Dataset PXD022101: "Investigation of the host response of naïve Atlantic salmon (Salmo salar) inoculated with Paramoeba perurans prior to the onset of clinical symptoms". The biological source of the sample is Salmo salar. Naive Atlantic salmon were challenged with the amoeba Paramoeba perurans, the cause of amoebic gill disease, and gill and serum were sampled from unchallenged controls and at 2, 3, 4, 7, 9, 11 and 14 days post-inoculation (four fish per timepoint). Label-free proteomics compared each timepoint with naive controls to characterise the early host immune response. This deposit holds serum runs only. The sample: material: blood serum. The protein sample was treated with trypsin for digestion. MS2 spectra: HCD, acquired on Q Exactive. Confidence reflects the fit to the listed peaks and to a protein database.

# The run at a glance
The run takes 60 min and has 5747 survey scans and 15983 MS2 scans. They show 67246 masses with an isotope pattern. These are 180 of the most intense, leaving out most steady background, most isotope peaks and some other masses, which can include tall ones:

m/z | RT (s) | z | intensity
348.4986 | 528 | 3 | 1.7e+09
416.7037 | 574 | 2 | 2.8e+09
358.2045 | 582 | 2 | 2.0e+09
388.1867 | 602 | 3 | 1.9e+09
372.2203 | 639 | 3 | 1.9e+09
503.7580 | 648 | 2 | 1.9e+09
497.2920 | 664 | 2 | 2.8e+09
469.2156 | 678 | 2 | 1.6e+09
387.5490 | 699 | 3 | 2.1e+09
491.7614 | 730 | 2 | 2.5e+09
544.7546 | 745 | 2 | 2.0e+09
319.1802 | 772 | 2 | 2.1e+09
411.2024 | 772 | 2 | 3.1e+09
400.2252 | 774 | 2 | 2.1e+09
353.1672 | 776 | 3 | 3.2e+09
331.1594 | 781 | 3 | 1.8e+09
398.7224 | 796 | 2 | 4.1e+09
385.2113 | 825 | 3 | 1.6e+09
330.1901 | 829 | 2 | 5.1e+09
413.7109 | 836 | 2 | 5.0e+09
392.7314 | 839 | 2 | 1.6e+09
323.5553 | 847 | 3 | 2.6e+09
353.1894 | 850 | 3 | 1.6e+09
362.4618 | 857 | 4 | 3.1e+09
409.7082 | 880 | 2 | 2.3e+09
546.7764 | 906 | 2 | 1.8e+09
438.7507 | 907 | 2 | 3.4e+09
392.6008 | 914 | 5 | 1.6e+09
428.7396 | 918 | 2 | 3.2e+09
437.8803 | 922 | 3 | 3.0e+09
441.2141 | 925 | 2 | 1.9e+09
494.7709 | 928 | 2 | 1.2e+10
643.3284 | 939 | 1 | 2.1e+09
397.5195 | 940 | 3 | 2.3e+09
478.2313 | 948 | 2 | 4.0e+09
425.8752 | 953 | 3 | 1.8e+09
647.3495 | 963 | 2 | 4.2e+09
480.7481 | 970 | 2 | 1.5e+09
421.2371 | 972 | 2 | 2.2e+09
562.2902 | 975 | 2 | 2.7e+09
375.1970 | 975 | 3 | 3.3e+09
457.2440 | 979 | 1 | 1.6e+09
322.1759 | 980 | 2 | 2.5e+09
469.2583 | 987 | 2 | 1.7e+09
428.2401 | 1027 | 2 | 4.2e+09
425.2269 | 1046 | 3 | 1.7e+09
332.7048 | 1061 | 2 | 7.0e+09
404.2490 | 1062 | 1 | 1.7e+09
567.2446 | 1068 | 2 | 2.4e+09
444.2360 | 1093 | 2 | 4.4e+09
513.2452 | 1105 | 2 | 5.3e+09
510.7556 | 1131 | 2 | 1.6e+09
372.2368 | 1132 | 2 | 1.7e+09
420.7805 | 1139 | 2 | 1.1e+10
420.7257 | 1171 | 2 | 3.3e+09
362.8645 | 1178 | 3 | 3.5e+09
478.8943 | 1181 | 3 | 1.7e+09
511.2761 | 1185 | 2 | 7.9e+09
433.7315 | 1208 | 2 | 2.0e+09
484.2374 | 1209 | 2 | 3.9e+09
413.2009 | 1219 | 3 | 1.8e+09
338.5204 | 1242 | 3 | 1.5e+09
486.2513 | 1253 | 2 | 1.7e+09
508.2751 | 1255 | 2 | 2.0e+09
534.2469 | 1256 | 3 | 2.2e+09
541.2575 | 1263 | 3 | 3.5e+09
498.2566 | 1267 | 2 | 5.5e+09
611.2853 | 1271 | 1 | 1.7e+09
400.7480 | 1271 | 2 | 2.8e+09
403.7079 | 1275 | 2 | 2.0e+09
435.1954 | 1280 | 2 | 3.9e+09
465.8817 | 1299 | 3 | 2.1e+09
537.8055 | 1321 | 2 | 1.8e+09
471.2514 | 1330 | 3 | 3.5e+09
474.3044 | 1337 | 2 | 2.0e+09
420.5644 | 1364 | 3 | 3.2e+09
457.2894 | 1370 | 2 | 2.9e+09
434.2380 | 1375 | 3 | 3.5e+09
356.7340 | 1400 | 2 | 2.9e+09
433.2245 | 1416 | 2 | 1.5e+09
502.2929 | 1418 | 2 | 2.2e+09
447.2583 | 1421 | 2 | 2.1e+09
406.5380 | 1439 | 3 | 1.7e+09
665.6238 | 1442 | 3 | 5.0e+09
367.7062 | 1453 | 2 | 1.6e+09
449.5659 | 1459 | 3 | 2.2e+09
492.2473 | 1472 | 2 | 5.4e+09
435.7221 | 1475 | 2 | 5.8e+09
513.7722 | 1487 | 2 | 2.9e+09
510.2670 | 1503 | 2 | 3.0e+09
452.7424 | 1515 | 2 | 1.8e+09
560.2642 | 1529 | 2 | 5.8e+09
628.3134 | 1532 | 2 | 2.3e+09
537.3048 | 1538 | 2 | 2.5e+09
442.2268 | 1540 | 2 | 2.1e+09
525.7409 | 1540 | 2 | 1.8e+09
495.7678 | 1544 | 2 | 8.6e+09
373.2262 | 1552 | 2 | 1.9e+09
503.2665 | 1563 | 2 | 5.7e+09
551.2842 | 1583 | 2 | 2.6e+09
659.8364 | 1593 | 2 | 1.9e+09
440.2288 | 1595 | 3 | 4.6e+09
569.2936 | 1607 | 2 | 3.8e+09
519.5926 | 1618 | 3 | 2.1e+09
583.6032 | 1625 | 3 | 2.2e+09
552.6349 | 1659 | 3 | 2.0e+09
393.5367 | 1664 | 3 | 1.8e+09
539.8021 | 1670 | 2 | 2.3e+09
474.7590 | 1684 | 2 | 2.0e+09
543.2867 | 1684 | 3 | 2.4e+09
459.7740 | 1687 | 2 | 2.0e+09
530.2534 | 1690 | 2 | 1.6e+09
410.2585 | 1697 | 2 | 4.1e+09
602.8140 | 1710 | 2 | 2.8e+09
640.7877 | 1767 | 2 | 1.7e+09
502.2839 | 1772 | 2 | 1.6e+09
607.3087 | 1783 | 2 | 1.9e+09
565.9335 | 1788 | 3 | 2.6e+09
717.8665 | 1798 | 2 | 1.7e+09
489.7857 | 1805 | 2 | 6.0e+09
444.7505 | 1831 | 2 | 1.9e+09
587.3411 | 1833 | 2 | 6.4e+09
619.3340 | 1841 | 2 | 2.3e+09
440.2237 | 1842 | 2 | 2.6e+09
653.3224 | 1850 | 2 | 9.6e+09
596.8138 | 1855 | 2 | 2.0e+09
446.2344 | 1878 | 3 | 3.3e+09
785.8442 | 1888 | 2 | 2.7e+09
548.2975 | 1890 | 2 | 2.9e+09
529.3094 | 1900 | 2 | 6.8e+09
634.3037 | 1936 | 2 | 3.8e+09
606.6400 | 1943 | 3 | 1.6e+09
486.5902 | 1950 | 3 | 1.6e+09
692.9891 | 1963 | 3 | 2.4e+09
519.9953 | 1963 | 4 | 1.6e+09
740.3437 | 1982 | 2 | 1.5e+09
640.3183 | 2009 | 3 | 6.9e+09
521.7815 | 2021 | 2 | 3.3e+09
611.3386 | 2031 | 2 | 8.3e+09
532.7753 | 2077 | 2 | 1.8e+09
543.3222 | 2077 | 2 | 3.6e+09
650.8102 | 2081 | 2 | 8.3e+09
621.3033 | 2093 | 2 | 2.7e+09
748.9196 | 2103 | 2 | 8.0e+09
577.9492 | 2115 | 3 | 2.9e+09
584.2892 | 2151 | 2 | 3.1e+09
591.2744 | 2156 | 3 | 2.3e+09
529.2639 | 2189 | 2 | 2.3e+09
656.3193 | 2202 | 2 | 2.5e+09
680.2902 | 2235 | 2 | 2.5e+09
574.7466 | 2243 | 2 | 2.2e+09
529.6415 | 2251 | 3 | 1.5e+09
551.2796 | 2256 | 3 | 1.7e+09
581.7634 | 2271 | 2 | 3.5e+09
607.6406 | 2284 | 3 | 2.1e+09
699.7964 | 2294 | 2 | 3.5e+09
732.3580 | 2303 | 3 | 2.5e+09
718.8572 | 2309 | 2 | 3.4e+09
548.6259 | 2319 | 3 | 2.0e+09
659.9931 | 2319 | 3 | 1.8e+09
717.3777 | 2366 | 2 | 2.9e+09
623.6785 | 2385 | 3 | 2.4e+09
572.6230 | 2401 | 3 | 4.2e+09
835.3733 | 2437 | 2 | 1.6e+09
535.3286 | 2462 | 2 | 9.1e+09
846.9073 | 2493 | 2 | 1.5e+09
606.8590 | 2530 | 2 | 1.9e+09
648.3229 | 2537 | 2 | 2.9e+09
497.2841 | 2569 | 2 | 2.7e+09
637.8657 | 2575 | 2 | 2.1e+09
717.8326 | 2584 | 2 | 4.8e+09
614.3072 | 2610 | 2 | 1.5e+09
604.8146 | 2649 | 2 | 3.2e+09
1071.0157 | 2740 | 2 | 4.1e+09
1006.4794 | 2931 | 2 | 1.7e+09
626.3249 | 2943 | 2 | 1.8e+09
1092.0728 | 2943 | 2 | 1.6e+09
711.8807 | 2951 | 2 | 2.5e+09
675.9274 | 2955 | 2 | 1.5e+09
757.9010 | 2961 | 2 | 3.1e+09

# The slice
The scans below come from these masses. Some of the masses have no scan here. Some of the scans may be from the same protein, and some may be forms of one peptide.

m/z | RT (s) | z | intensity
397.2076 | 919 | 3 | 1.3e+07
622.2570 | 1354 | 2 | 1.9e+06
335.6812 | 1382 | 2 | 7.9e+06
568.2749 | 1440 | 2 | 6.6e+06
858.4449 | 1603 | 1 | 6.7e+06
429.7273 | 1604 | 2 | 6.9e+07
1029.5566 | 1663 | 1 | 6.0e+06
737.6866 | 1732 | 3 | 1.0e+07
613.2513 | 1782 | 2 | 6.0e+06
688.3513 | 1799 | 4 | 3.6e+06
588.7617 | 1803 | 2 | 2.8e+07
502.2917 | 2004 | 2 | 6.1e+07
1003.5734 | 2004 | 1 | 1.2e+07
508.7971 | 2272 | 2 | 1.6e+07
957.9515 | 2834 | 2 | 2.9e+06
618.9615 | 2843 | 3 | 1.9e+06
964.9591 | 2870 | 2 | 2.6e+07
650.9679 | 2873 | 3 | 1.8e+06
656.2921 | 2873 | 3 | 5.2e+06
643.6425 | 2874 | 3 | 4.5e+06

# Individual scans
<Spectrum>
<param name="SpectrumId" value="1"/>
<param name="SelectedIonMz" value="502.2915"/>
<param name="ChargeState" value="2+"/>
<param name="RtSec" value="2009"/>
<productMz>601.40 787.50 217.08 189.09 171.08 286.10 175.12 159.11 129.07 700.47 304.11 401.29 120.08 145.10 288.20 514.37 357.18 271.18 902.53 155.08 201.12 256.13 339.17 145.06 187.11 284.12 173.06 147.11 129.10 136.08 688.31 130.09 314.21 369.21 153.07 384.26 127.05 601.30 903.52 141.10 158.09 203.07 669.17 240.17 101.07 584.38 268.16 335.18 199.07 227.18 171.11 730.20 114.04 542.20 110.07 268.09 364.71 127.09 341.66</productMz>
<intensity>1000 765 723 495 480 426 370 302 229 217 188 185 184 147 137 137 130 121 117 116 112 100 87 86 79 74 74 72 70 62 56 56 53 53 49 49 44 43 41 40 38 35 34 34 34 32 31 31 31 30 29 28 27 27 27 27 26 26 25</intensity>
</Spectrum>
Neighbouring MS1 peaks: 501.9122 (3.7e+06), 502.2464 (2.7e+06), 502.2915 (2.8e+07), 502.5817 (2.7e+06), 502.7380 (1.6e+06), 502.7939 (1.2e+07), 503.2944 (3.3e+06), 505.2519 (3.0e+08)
Candidate sequences:
1) TDSVSLILR: 0.99
Fragment assignments:
mz,ion
601.40,y5+
787.50,y7+
217.08,b2+
189.09,a2+
286.10,b3-H2O+
175.12,y1+
159.11,internal SV-CO
700.47,y6+
304.11,b3+
401.29,y3+
288.20,y2+
514.37,y4+
271.18,y2-NH3+
902.53,y8+
201.12,internal SL
187.11,internal SV
314.21,internal SLI
384.26,y3-NH3+
158.09,y1-NH3+
203.07,internal DS
199.07,b2-H2O+
227.18,internal LI

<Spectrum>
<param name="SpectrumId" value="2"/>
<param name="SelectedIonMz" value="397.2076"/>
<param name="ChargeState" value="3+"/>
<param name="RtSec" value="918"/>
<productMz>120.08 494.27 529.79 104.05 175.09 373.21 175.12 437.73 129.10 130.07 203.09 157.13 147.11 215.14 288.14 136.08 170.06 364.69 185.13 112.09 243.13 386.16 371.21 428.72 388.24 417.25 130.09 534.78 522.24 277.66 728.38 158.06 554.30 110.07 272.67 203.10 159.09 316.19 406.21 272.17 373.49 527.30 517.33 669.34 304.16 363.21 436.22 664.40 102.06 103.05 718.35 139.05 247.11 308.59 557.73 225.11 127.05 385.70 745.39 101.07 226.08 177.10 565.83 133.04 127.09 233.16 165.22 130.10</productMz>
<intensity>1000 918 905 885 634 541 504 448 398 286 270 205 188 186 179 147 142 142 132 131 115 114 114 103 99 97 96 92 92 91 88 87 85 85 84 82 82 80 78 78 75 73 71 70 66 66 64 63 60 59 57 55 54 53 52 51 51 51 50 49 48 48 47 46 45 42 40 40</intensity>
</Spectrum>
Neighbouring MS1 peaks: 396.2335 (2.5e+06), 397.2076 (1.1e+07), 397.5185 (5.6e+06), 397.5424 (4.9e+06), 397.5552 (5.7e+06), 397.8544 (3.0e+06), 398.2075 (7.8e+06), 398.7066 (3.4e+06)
Candidate sequences:
1) MALENSGVGRR: 0.99
Fragment assignments:
mz,ion
494.27,y9++
529.79,y10++
104.05,M immonium
175.09,a2+
373.21,y7++
175.12,y1+
437.73,y8++
203.09,b2+
157.13,internal AL-CO
215.14,internal LE-CO
364.69,y7-NH3++
185.13,internal AL
112.09,R-NH3 immonium
243.13,internal LE
371.21,y3-NH3+
428.72,y8-H2O++
388.24,y3+
728.38,y7-NH3+
272.67,y5++
316.19,y6++
527.30,y5-NH3+
102.06,E immonium

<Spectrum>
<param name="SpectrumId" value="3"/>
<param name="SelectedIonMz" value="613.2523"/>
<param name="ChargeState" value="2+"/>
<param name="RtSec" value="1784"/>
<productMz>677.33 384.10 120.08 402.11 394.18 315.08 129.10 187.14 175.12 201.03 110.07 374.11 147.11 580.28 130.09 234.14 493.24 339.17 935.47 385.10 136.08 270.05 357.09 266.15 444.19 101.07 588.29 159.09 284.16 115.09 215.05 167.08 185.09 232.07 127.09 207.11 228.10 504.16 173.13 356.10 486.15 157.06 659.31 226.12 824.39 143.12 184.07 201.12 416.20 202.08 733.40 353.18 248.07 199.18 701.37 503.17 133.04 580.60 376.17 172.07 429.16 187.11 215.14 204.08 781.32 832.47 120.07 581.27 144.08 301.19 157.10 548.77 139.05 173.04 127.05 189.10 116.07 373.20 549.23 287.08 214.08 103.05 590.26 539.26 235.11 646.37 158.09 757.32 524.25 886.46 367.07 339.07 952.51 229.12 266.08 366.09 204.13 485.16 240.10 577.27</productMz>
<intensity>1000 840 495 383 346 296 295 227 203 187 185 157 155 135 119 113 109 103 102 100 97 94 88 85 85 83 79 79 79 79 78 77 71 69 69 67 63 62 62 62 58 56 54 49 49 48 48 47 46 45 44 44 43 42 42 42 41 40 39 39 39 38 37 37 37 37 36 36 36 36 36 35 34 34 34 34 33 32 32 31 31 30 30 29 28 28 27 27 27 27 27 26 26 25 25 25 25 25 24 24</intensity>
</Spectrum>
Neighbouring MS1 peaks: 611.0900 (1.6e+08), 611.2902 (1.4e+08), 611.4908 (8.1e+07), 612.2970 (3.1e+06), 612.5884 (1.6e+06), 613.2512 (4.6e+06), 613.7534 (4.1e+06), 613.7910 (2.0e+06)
Candidate sequences:
1) C[Pyro-carbamidomethyl]GNSFPSVC[Carbamidomethyl]SK: 0.75
Fragment assignments:
mz,ion
677.33,y6+
384.10,b4-H2O+
120.08,F immonium
402.11,b4+
394.18,y3+
315.08,b3+
129.10,y1-H2O+
201.03,b2+
374.11,a4+
147.11,y1+
580.28,y5+
130.09,y1-NH3+
234.14,y2+
493.24,y4+
339.17,y6++
266.15,internal PSV-H2O
444.19,internal PSVC[Carbamidomethyl]
284.16,internal PSV
167.08,internal PS-H2O
185.09,internal PS
207.11,internal SF-CO
659.31,y6-H2O+
824.39,y7+
184.07,internal NS-H2O
202.08,internal NS
248.07,internal C[Carbamidomethyl]S
133.04,C(cam) immonium
376.17,y3-H2O+
172.07,internal GN
187.11,internal SV
157.10,internal PS-CO
173.04,a2+
287.08,a3+
235.11,internal SF

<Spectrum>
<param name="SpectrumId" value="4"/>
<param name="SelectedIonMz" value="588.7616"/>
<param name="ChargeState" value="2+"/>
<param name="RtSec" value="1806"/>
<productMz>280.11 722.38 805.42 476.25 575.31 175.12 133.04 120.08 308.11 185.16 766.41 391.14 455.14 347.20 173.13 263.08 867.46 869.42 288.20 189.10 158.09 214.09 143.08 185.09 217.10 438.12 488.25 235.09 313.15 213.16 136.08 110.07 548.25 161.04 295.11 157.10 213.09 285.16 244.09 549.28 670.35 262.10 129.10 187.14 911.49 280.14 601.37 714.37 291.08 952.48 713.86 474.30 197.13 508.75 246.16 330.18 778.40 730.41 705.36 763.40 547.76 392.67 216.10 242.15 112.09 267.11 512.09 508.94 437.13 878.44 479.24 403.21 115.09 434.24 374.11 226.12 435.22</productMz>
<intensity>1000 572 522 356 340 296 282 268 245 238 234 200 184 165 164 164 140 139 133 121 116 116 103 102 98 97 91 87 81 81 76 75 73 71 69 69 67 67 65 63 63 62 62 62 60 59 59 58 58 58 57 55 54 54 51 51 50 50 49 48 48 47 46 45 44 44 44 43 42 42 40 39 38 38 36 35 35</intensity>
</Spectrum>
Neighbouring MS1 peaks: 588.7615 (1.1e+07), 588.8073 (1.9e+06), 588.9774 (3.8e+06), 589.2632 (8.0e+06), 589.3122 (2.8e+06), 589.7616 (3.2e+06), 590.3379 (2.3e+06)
Candidate sequences:
1) C[Carbamidomethyl]FM[Oxidation]FVETAR: 0.99
Fragment assignments:
mz,ion
280.11,a2+
722.38,y6+
805.42,y7-CH4SO+
476.25,y4+
575.31,y5+
175.12,y1+
133.04,a1+
120.08,F immonium
308.11,b2+
391.14,b3-CH4SO+
455.14,b3+
347.20,y3+
869.42,y7+
158.09,y1-NH3+
295.11,internal FM[Oxidation]
246.16,y2+
330.18,y3-NH3+
705.36,y6-NH3+
112.09,R-NH3 immonium
267.11,internal FM[Oxidation]-CO
437.13,b3-H2O+
403.21,y7-CH4SO++
435.22,y7++
Probable co-eluting peptide: AAVPSGASTGVHEALELR [z=3] - b2+ 143.08, b3+ 242.15, y2+ 288.20, y5+ 601.37, y6+ 730.41, y7+ 867.46

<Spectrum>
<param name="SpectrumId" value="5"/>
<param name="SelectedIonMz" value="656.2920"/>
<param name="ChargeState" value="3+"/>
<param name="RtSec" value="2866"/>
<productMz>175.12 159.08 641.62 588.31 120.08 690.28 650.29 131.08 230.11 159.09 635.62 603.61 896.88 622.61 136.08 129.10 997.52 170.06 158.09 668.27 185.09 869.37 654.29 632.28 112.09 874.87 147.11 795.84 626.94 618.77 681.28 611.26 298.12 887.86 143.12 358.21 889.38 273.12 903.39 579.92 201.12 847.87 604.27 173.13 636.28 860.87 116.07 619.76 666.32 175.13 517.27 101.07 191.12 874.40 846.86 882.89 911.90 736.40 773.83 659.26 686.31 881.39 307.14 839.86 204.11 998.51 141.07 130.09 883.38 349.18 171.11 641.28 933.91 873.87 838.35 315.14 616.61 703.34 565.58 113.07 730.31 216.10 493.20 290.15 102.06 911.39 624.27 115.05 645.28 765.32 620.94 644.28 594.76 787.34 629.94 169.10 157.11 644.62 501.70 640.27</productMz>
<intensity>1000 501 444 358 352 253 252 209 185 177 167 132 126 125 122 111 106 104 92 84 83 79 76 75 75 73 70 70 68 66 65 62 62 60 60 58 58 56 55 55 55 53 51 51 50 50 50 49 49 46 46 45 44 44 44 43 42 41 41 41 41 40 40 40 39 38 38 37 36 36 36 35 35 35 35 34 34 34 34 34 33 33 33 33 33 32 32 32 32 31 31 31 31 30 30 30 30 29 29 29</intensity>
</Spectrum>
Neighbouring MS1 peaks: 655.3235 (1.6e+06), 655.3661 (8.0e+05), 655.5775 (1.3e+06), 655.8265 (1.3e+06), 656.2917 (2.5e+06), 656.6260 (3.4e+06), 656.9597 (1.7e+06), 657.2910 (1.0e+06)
Candidate sequences:
1) TGAFSTTWIGGFDAVQDR + a calcium ion in place of two protons (+37.947 Da) (site open): 0.40
Fragment assignments:
mz,ion
175.12,y1+
159.08,b2+
588.31,y5+
120.08,F immonium
650.29,prec-H2O+++
131.08,a2+
230.11,b3+
159.09,W immonium
603.61,y16+++
622.61,y17+++
158.09,y1-NH3+
869.37,y15++
112.09,R-NH3 immonium
795.84,y14++
143.12,internal IG-CO
273.12,y2-NH3+
579.92,y15+++
860.87,y15-NH3++
517.27,y4+
101.07,Q immonium
141.07,b2-H2O+
171.11,internal IG
290.15,y2+
115.05,internal GG
787.34,y14-NH3++
157.11,y1-H2O+
501.70,y9++

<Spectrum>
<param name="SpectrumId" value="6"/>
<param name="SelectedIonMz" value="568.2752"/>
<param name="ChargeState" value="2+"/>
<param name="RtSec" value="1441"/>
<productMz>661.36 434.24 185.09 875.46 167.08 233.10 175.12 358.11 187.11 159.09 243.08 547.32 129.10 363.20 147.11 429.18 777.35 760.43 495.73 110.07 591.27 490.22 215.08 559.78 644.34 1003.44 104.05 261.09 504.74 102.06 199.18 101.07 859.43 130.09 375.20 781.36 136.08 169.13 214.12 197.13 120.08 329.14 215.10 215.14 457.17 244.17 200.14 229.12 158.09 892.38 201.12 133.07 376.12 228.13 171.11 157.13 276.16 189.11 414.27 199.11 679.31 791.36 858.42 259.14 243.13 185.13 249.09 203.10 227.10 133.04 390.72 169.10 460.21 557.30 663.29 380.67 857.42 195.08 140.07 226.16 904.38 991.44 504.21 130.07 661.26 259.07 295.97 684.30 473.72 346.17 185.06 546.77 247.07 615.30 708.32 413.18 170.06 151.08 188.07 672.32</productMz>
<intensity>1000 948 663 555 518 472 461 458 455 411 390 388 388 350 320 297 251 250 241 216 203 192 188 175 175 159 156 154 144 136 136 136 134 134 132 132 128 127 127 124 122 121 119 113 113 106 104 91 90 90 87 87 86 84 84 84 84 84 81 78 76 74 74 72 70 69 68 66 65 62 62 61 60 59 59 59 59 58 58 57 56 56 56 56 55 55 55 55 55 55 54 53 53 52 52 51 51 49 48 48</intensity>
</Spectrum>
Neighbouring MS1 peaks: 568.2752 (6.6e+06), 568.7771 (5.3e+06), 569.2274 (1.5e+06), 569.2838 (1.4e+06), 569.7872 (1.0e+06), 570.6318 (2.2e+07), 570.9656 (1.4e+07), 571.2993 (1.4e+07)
Candidate sequences:
1) EMDVNIASTR: 0.99
Fragment assignments:
mz,ion
661.36,y6+
434.24,y4+
875.46,y8+
233.10,a2+
175.12,y1+
358.11,b3-H2O+
187.11,internal DV-CO
243.08,b2-H2O+
547.32,y5+
363.20,y3+
760.43,y7+
644.34,y6-NH3+
104.05,M immonium
261.09,b2+
102.06,a1+
214.12,internal VN
329.14,internal DVN
215.10,internal DV
457.17,b4-H2O+
200.14,internal NI-CO
158.09,y1-NH3+
376.12,b3+
228.13,internal NI
157.13,internal IA-CO
276.16,y2+
259.14,y2-NH3+
185.13,internal IA
684.30,b6-H2O+
346.17,y3-NH3+
247.07,internal MD

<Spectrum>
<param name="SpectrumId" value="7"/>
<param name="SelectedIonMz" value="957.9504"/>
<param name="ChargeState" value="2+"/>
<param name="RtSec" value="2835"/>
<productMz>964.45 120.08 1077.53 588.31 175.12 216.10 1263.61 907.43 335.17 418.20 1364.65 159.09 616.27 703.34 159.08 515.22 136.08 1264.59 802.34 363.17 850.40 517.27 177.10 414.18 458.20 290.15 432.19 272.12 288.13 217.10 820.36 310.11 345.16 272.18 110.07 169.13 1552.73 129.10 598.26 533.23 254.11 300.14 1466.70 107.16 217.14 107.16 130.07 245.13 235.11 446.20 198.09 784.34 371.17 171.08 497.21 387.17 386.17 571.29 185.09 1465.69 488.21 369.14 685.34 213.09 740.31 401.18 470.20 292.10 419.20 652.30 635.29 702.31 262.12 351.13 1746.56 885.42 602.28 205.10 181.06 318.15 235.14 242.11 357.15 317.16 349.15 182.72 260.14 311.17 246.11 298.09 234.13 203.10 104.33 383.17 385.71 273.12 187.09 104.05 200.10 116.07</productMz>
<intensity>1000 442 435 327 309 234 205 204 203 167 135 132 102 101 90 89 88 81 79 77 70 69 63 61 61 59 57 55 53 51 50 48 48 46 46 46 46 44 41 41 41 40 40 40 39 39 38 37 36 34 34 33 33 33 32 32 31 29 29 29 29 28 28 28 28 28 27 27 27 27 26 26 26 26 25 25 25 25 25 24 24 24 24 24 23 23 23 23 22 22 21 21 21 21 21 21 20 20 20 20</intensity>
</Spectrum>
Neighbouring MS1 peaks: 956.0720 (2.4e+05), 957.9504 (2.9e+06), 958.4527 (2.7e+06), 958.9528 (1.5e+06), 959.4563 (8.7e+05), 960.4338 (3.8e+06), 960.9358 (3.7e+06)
Candidate sequences:
1) TGGFSTTWIGGFDAVQDR: 0.99
Fragment assignments:
mz,ion
964.45,y9+
120.08,F immonium
1077.53,y10+
588.31,y5+
175.12,y1+
216.10,b3+
1263.61,y11+
907.43,y8+
335.17,a4+
418.20,y3+
159.09,W immonium
703.34,y6+
159.08,b2+
363.17,b4+
850.40,y7+
517.27,y4+
177.10,internal GF-CO
290.15,y2+
432.19,b5-H2O+
288.13,internal TW
217.10,internal FS-H2O
820.36,b8-H2O+
345.16,b4-H2O+
1552.73,y14+
533.23,b6-H2O+
235.11,internal FS
198.09,b3-H2O+
185.09,internal TT-H2O
401.18,y3-NH3+
262.12,internal GGF
205.10,internal GF
349.15,internal GGFS
260.14,internal TW-CO
203.10,internal TT
273.12,y2-NH3+

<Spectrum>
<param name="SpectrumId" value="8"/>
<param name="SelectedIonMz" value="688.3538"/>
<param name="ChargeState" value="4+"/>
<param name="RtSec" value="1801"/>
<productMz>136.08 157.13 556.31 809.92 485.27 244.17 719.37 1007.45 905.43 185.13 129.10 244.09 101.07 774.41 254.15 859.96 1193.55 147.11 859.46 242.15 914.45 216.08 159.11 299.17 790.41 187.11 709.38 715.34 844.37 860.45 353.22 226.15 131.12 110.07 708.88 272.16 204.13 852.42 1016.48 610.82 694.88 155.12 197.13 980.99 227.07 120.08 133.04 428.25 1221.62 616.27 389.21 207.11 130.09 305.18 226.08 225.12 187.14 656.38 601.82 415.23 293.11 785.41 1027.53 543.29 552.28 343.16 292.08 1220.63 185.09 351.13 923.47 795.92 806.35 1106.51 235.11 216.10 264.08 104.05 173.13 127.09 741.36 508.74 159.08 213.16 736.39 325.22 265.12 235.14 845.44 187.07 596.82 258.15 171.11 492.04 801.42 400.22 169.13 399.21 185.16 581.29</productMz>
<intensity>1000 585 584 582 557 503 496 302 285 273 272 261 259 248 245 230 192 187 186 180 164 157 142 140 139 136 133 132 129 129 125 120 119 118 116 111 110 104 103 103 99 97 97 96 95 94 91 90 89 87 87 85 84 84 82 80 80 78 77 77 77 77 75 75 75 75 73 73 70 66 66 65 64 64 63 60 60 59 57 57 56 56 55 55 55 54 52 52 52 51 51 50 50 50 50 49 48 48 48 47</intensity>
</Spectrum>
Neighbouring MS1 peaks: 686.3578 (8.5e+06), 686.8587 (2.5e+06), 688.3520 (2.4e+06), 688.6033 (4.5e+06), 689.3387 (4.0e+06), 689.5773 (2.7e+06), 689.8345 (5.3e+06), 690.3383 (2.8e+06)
Candidate sequences:
1) LQGLKDQVNSHPVMAVQDAYAGPSPK: 0.99
Fragment assignments:
mz,ion
136.08,Y immonium
556.31,y6+
809.92,b15++
485.27,y5+
244.17,y2+
719.37,y7+
905.43,y9+
129.10,y1-H2O+
244.09,internal DQ
101.07,Q immonium
774.41,b14++
859.96,b16++ isotope
147.11,y1+
859.46,b16++
242.15,b2+
299.17,b3+
790.41,y8+
709.38,b13++ isotope
226.15,y2-H2O+
110.07,H immonium
708.88,b13++
1016.48,y10-NH3+
610.82,b11++
197.13,internal PV
980.99,b18++
428.25,y4+
207.11,internal AY-CO
130.09,y1-NH3+
225.12,b2-NH3+
601.82,b11-H2O++
343.16,internal DQV
1220.63,b11+
185.09,internal PS
235.11,internal AY
216.10,internal DQ-CO
104.05,M immonium
159.08,internal DA-CO
187.07,internal DA
171.11,internal GL
169.13,internal PV-CO
399.21,internal PVMA

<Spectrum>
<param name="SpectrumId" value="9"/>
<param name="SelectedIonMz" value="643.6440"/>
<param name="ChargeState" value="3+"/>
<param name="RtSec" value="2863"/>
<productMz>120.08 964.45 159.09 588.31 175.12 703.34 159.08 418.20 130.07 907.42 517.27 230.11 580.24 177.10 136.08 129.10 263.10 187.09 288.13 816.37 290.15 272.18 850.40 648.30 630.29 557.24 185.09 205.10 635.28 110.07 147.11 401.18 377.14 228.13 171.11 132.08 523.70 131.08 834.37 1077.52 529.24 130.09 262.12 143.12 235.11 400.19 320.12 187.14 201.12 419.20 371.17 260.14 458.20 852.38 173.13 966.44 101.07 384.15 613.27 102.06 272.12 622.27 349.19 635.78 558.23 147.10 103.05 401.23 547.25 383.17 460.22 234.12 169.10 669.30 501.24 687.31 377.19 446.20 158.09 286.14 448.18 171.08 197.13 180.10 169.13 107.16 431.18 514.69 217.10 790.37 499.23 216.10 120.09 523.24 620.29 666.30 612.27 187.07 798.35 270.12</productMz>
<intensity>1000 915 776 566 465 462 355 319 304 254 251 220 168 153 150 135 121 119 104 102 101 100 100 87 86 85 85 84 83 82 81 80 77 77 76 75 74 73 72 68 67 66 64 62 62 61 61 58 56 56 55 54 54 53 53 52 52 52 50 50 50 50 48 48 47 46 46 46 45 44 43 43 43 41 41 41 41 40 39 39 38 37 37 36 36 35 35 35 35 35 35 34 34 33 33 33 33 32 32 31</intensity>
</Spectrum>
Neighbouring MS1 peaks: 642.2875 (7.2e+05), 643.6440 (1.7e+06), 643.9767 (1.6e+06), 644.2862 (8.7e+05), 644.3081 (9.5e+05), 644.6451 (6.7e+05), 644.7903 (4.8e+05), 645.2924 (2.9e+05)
Candidate sequences:
1) TGAFSTTWIGGFDAVQDR: 0.99
Fragment assignments:
mz,ion
120.08,F immonium
964.45,y9+
159.09,W immonium
588.31,y5+
175.12,y1+
703.34,y6+
159.08,b2+
418.20,y3+
907.42,y8+
517.27,y4+
230.11,b3+
177.10,internal GF-CO
263.10,internal FD
288.13,internal TW
290.15,y2+
850.40,y7+
648.30,b7-H2O+
205.10,internal GF
401.18,y3-NH3+
377.14,internal GGFD
228.13,internal VQ
171.11,internal IG
131.08,a2+
834.37,b8-H2O+
1077.52,y10+
262.12,internal GGF
143.12,internal IG-CO
235.11,internal FS
400.19,y3-H2O+
320.12,internal GFD
260.14,internal TW-CO
852.38,b8+
101.07,Q immonium
349.19,a4+
547.25,b6-H2O+
377.19,b4+
446.20,b5-H2O+
158.09,y1-NH3+
286.14,internal DAV
217.10,internal FS-H2O
666.30,b7+
187.07,internal DA
270.12,internal TW-H2O

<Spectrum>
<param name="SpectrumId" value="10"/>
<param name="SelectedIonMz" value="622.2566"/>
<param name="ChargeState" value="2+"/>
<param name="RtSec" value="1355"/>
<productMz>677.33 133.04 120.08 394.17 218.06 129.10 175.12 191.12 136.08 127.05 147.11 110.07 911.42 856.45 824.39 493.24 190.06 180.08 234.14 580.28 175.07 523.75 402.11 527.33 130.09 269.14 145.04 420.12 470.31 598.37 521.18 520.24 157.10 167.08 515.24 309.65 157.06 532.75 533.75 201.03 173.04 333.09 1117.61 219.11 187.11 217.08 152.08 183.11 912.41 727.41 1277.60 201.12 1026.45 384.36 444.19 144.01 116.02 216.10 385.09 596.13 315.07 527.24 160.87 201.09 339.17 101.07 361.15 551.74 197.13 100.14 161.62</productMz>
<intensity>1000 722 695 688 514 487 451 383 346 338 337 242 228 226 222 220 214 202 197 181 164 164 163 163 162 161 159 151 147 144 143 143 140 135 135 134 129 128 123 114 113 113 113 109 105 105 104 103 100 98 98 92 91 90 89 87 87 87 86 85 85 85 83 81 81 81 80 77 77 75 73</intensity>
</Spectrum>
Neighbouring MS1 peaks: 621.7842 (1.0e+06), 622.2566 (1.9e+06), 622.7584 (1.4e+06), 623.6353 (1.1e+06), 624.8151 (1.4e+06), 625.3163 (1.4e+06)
Candidate sequences:
1) C[Carbamidomethyl]GN[Deamidated]SFPSVC[Carbamidomethyl]SK: 0.99
Fragment assignments:
mz,ion
677.33,y6+
133.04,a1+
120.08,F immonium
394.17,y3+
218.06,b2+
129.10,y1-H2O+
147.11,y1+
911.42,y8+
824.39,y7+
493.24,y4+
190.06,a2+
234.14,y2+
580.28,y5+
402.11,b4-H2O+
130.09,y1-NH3+
420.12,b4+
333.09,b3+
187.11,internal SV
1026.45,y9+
444.19,internal PSVC[Carbamidomethyl]
315.07,b3-H2O+
339.17,y6++

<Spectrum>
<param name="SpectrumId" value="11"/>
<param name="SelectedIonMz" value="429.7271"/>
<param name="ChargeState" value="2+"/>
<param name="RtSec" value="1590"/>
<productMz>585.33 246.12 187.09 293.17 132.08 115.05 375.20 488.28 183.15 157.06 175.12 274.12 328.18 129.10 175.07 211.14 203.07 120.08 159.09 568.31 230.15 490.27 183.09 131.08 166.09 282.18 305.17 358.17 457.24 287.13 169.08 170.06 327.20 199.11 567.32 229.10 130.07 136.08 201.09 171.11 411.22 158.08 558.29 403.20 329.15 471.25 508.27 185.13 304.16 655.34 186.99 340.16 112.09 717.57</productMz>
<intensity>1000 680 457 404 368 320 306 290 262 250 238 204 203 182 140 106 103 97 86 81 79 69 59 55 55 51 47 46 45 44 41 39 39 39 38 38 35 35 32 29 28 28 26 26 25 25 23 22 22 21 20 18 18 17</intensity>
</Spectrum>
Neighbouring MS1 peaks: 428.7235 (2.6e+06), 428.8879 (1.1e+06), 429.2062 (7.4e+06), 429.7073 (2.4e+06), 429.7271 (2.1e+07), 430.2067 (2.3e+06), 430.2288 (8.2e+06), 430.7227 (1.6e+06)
Candidate sequences:
1) SWPLAER: 0.99
Fragment assignments:
mz,ion
585.33,y5+
246.12,a2+
293.17,y5++
375.20,y3+
488.28,y4+
183.15,internal PL-CO
175.12,y1+
274.12,b2+
211.14,internal PL
159.09,W immonium
568.31,y5-NH3+
282.18,internal PLA
358.17,y3-NH3+
287.13,y2-NH3+
567.32,y5-H2O+
201.09,internal AE
411.22,internal PLAE
185.13,internal LA
304.16,y2+
112.09,R-NH3 immonium

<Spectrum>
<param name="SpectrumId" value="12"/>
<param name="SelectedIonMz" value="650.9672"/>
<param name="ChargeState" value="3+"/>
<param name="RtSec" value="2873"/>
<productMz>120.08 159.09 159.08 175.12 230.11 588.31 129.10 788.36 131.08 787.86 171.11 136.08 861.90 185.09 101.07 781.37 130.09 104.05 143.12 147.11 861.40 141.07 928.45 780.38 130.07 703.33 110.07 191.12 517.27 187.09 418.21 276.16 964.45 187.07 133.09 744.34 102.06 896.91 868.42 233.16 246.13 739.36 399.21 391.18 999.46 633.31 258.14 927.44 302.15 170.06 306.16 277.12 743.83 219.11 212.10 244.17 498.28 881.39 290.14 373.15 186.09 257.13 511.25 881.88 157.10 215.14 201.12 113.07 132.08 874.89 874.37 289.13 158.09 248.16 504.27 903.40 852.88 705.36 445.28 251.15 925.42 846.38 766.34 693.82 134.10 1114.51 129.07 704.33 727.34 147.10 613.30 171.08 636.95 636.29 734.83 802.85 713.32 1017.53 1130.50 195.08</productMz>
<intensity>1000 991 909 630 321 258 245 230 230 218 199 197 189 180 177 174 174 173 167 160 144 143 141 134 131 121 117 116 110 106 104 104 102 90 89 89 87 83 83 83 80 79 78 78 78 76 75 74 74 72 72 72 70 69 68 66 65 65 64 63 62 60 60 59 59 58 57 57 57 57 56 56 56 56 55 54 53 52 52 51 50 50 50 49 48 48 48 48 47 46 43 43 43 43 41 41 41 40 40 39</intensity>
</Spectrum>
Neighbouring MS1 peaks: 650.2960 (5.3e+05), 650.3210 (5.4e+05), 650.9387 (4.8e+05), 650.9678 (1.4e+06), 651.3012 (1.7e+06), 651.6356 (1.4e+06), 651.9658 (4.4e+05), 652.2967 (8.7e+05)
Candidate sequences: unidentified

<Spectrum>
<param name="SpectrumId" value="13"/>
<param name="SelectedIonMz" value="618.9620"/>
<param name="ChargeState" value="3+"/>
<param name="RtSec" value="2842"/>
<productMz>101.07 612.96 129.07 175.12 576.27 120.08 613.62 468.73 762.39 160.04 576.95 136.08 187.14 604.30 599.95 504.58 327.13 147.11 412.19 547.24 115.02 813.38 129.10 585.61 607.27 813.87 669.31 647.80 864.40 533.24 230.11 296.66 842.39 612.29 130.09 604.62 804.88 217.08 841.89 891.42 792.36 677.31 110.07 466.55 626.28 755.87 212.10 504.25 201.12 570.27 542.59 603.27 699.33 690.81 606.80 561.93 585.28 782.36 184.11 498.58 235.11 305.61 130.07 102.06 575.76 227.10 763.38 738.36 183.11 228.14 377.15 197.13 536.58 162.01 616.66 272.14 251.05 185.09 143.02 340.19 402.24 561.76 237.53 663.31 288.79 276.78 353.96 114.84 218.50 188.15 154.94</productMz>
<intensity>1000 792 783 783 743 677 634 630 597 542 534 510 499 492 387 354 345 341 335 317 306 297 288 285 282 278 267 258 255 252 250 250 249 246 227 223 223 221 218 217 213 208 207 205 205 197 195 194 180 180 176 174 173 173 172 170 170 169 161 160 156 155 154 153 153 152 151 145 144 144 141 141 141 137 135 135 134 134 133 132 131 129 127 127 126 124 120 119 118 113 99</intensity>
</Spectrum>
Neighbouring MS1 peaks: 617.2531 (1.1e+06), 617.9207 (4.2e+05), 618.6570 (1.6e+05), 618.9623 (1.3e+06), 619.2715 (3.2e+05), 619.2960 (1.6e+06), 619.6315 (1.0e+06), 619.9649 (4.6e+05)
Candidate sequences:
1) GATDINAAVLEGTAMLNR with a calcium ion in place of two protons (+37.947 Da) (unlocalised): 0.40
Fragment assignments:
mz,ion
101.07,a2+
612.96,prec-H2O+++
129.07,b2+
175.12,y1+
576.27,y16+++
762.39,y7+
599.95,y17+++
327.13,b4-H2O+
813.38,y15++
230.11,b3+
804.88,y15-NH3++
626.28,b7-NH3+
755.87,y14++
212.10,b3-H2O+
542.59,y15+++
699.33,y13++
690.81,y13-NH3++
606.80,y11++
272.14,y2-NH3+
402.24,y3+

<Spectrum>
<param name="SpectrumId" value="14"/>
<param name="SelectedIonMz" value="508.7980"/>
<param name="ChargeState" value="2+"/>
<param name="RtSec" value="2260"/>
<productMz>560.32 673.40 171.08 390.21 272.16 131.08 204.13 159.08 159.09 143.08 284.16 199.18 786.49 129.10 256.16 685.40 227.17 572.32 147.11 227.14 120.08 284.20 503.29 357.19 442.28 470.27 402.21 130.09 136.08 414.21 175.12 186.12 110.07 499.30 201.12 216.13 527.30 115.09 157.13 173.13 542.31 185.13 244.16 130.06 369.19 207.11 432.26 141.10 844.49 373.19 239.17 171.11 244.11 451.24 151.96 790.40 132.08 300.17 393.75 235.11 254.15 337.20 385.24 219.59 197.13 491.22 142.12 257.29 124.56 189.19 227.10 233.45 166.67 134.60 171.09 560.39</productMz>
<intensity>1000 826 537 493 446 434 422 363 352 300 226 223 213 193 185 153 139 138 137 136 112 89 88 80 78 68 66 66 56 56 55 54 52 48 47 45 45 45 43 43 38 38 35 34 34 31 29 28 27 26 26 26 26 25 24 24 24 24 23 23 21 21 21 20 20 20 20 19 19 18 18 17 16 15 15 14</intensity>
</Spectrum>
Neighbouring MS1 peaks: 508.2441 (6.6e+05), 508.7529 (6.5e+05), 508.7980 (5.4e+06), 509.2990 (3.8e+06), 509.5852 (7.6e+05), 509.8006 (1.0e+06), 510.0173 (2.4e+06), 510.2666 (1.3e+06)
Candidate sequences: unknown

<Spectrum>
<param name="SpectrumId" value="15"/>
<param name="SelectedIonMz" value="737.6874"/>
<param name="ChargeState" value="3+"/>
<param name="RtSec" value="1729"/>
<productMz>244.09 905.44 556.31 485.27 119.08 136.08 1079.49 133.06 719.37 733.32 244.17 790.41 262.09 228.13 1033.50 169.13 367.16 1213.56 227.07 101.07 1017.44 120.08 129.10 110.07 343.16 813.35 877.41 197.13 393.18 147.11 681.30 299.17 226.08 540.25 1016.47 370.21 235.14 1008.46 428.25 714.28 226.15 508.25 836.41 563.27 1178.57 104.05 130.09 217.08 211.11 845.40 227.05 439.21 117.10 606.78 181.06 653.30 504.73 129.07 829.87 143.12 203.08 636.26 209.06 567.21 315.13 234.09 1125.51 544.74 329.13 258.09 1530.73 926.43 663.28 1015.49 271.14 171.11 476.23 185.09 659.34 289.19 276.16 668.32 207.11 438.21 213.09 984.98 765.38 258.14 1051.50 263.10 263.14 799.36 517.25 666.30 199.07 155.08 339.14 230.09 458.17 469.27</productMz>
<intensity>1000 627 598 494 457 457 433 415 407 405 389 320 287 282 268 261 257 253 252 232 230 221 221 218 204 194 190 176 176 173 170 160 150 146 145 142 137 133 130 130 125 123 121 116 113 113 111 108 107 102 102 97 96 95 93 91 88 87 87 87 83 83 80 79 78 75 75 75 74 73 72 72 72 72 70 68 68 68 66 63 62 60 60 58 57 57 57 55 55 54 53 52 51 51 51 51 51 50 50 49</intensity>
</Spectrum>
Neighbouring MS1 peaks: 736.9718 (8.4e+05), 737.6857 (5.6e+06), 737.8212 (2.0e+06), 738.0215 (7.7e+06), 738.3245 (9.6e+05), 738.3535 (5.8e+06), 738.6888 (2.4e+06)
Relative to scan 8, this peptide measures about 539.35 Da lighter. The peaks in common include that scan's y1+, y2+, y4+, y5+, y6+, y7+, y8+ and y9+. Shifted by that mass, divided by the ion's charge: scan 8's b11+ to 681.30 (b6+ here), b13++ to 439.21 (b8++ here), b14++ to 504.73 (b9++ here), b15++ to 540.25 (b10++ here).
Candidate sequences:
1) DQVNSHPVMAVQDAYAGPSPK: 0.99
Fragment assignments:
mz,ion
244.09,b2+
905.44,y9+
556.31,y6+
485.27,y5+
136.08,Y immonium
1079.49,b10+
719.37,y7+
244.17,y2+
790.41,y8+
228.13,internal QV
1033.50,y10+
169.13,internal PV-CO
227.07,b2-NH3+
101.07,Q immonium
129.10,y1-H2O+
110.07,H immonium
343.16,b3+
877.41,b8+
197.13,internal PV
147.11,y1+
681.30,b6+
299.17,internal AVQ
226.08,b2-H2O+
540.25,b10++
1016.47,y10-NH3+
1008.46,b9+
428.25,y4+
226.15,y2-H2O+
508.25,y10-H2O++
1178.57,b11+
104.05,M immonium
130.09,y1-NH3+
439.21,b8++
653.30,a6+
504.73,b9++
129.07,internal AG
143.12,internal AV-CO
203.08,internal MA
315.13,internal QDA
663.28,b6-H2O+
1015.49,y10-H2O+
171.11,internal AV
185.09,internal PS
438.21,internal VNSH
1051.50,a10+
517.25,y10++
155.08,internal GP
339.14,internal NSH
Probable co-eluting peptide: TC[Carbamidomethyl]PVSMMYQETK [z=2] - b2+ 262.09, y5+ 668.32, y6+ 799.36, y8+ 1017.44, y10+ 1213.56

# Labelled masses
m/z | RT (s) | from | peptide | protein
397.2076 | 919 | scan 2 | MALENSGVGRR | Inter-alpha-trypsin inhibitor heavy chain H3 isoform X1 (A0A1S3L906)
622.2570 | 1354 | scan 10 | C[Carbamidomethyl]GN[Deamidated]SFPSVC[Carbamidomethyl]SK | AJL2
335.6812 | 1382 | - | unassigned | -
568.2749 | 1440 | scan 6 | EMDVNIASTR | Inter-alpha-trypsin inhibitor heavy chain H3 isoform X1 (A0A1S3L906)
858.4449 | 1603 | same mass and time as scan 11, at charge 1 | SWPLAER | AJL2
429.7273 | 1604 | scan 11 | SWPLAER | AJL2
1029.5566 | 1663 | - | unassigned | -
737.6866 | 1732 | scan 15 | DQVNSHPVMAVQDAYAGPSPK | Inter-alpha-trypsin inhibitor heavy chain H3 isoform X1 (A0A1S3L906)
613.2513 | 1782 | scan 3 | C[Pyro-carbamidomethyl]GNSFPSVC[Carbamidomethyl]SK (uncertain) | AJL2, if the peptide is right
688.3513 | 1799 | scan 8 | LQGLKDQVNSHPVMAVQDAYAGPSPK | Inter-alpha-trypsin inhibitor heavy chain H3 isoform X1 (A0A1S3L906)
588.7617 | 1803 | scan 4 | C[Carbamidomethyl]FM[Oxidation]FVETAR | AJL2
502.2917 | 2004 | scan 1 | TDSVSLILR | Inter-alpha-trypsin inhibitor heavy chain H3 isoform X1 (A0A1S3L906)
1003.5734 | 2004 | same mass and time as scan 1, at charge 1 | TDSVSLILR | Inter-alpha-trypsin inhibitor heavy chain H3 isoform X1 (A0A1S3L906)
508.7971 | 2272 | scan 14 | unassigned | -
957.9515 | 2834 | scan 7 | TGGFSTTWIGGFDAVQDR | a variant or close relative of AJL2
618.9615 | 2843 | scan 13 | GATDINAAVLEGTAMLNR plus a calcium ion in place of two protons (+37.947 Da), site not determined (only a guess) | Inter-alpha-trypsin inhibitor heavy chain H3 isoform X1 (A0A1S3L906), if the peptide is right
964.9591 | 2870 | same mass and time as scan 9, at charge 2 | TGAFSTTWIGGFDAVQDR | AJL2
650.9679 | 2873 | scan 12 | unassigned | -
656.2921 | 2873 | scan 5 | TGAFSTTWIGGFDAVQDR and a calcium ion in place of two protons (+37.947 Da), position not fixed by the fragments (only a guess) | AJL2, if the peptide is right
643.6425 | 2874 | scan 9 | TGAFSTTWIGGFDAVQDR | AJL2

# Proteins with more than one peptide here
- Scans 1, 2, 6, 8 and 15: 5 peptides of Inter-alpha-trypsin inhibitor heavy chain H3 isoform X1 (LOC106565161, A0A1S3L906). These scans cover residues 421-431, 609-634, 792-800 and 803-812 of its 908 residues. Scan 13 may belong here too.
- Scans 4, 7, 9, 10 and 11: 5 peptides of Lactose-binding lectin l-2 (AJL2, Q800Z5) or of its close relatives. Scans 3 and 5 may belong here too.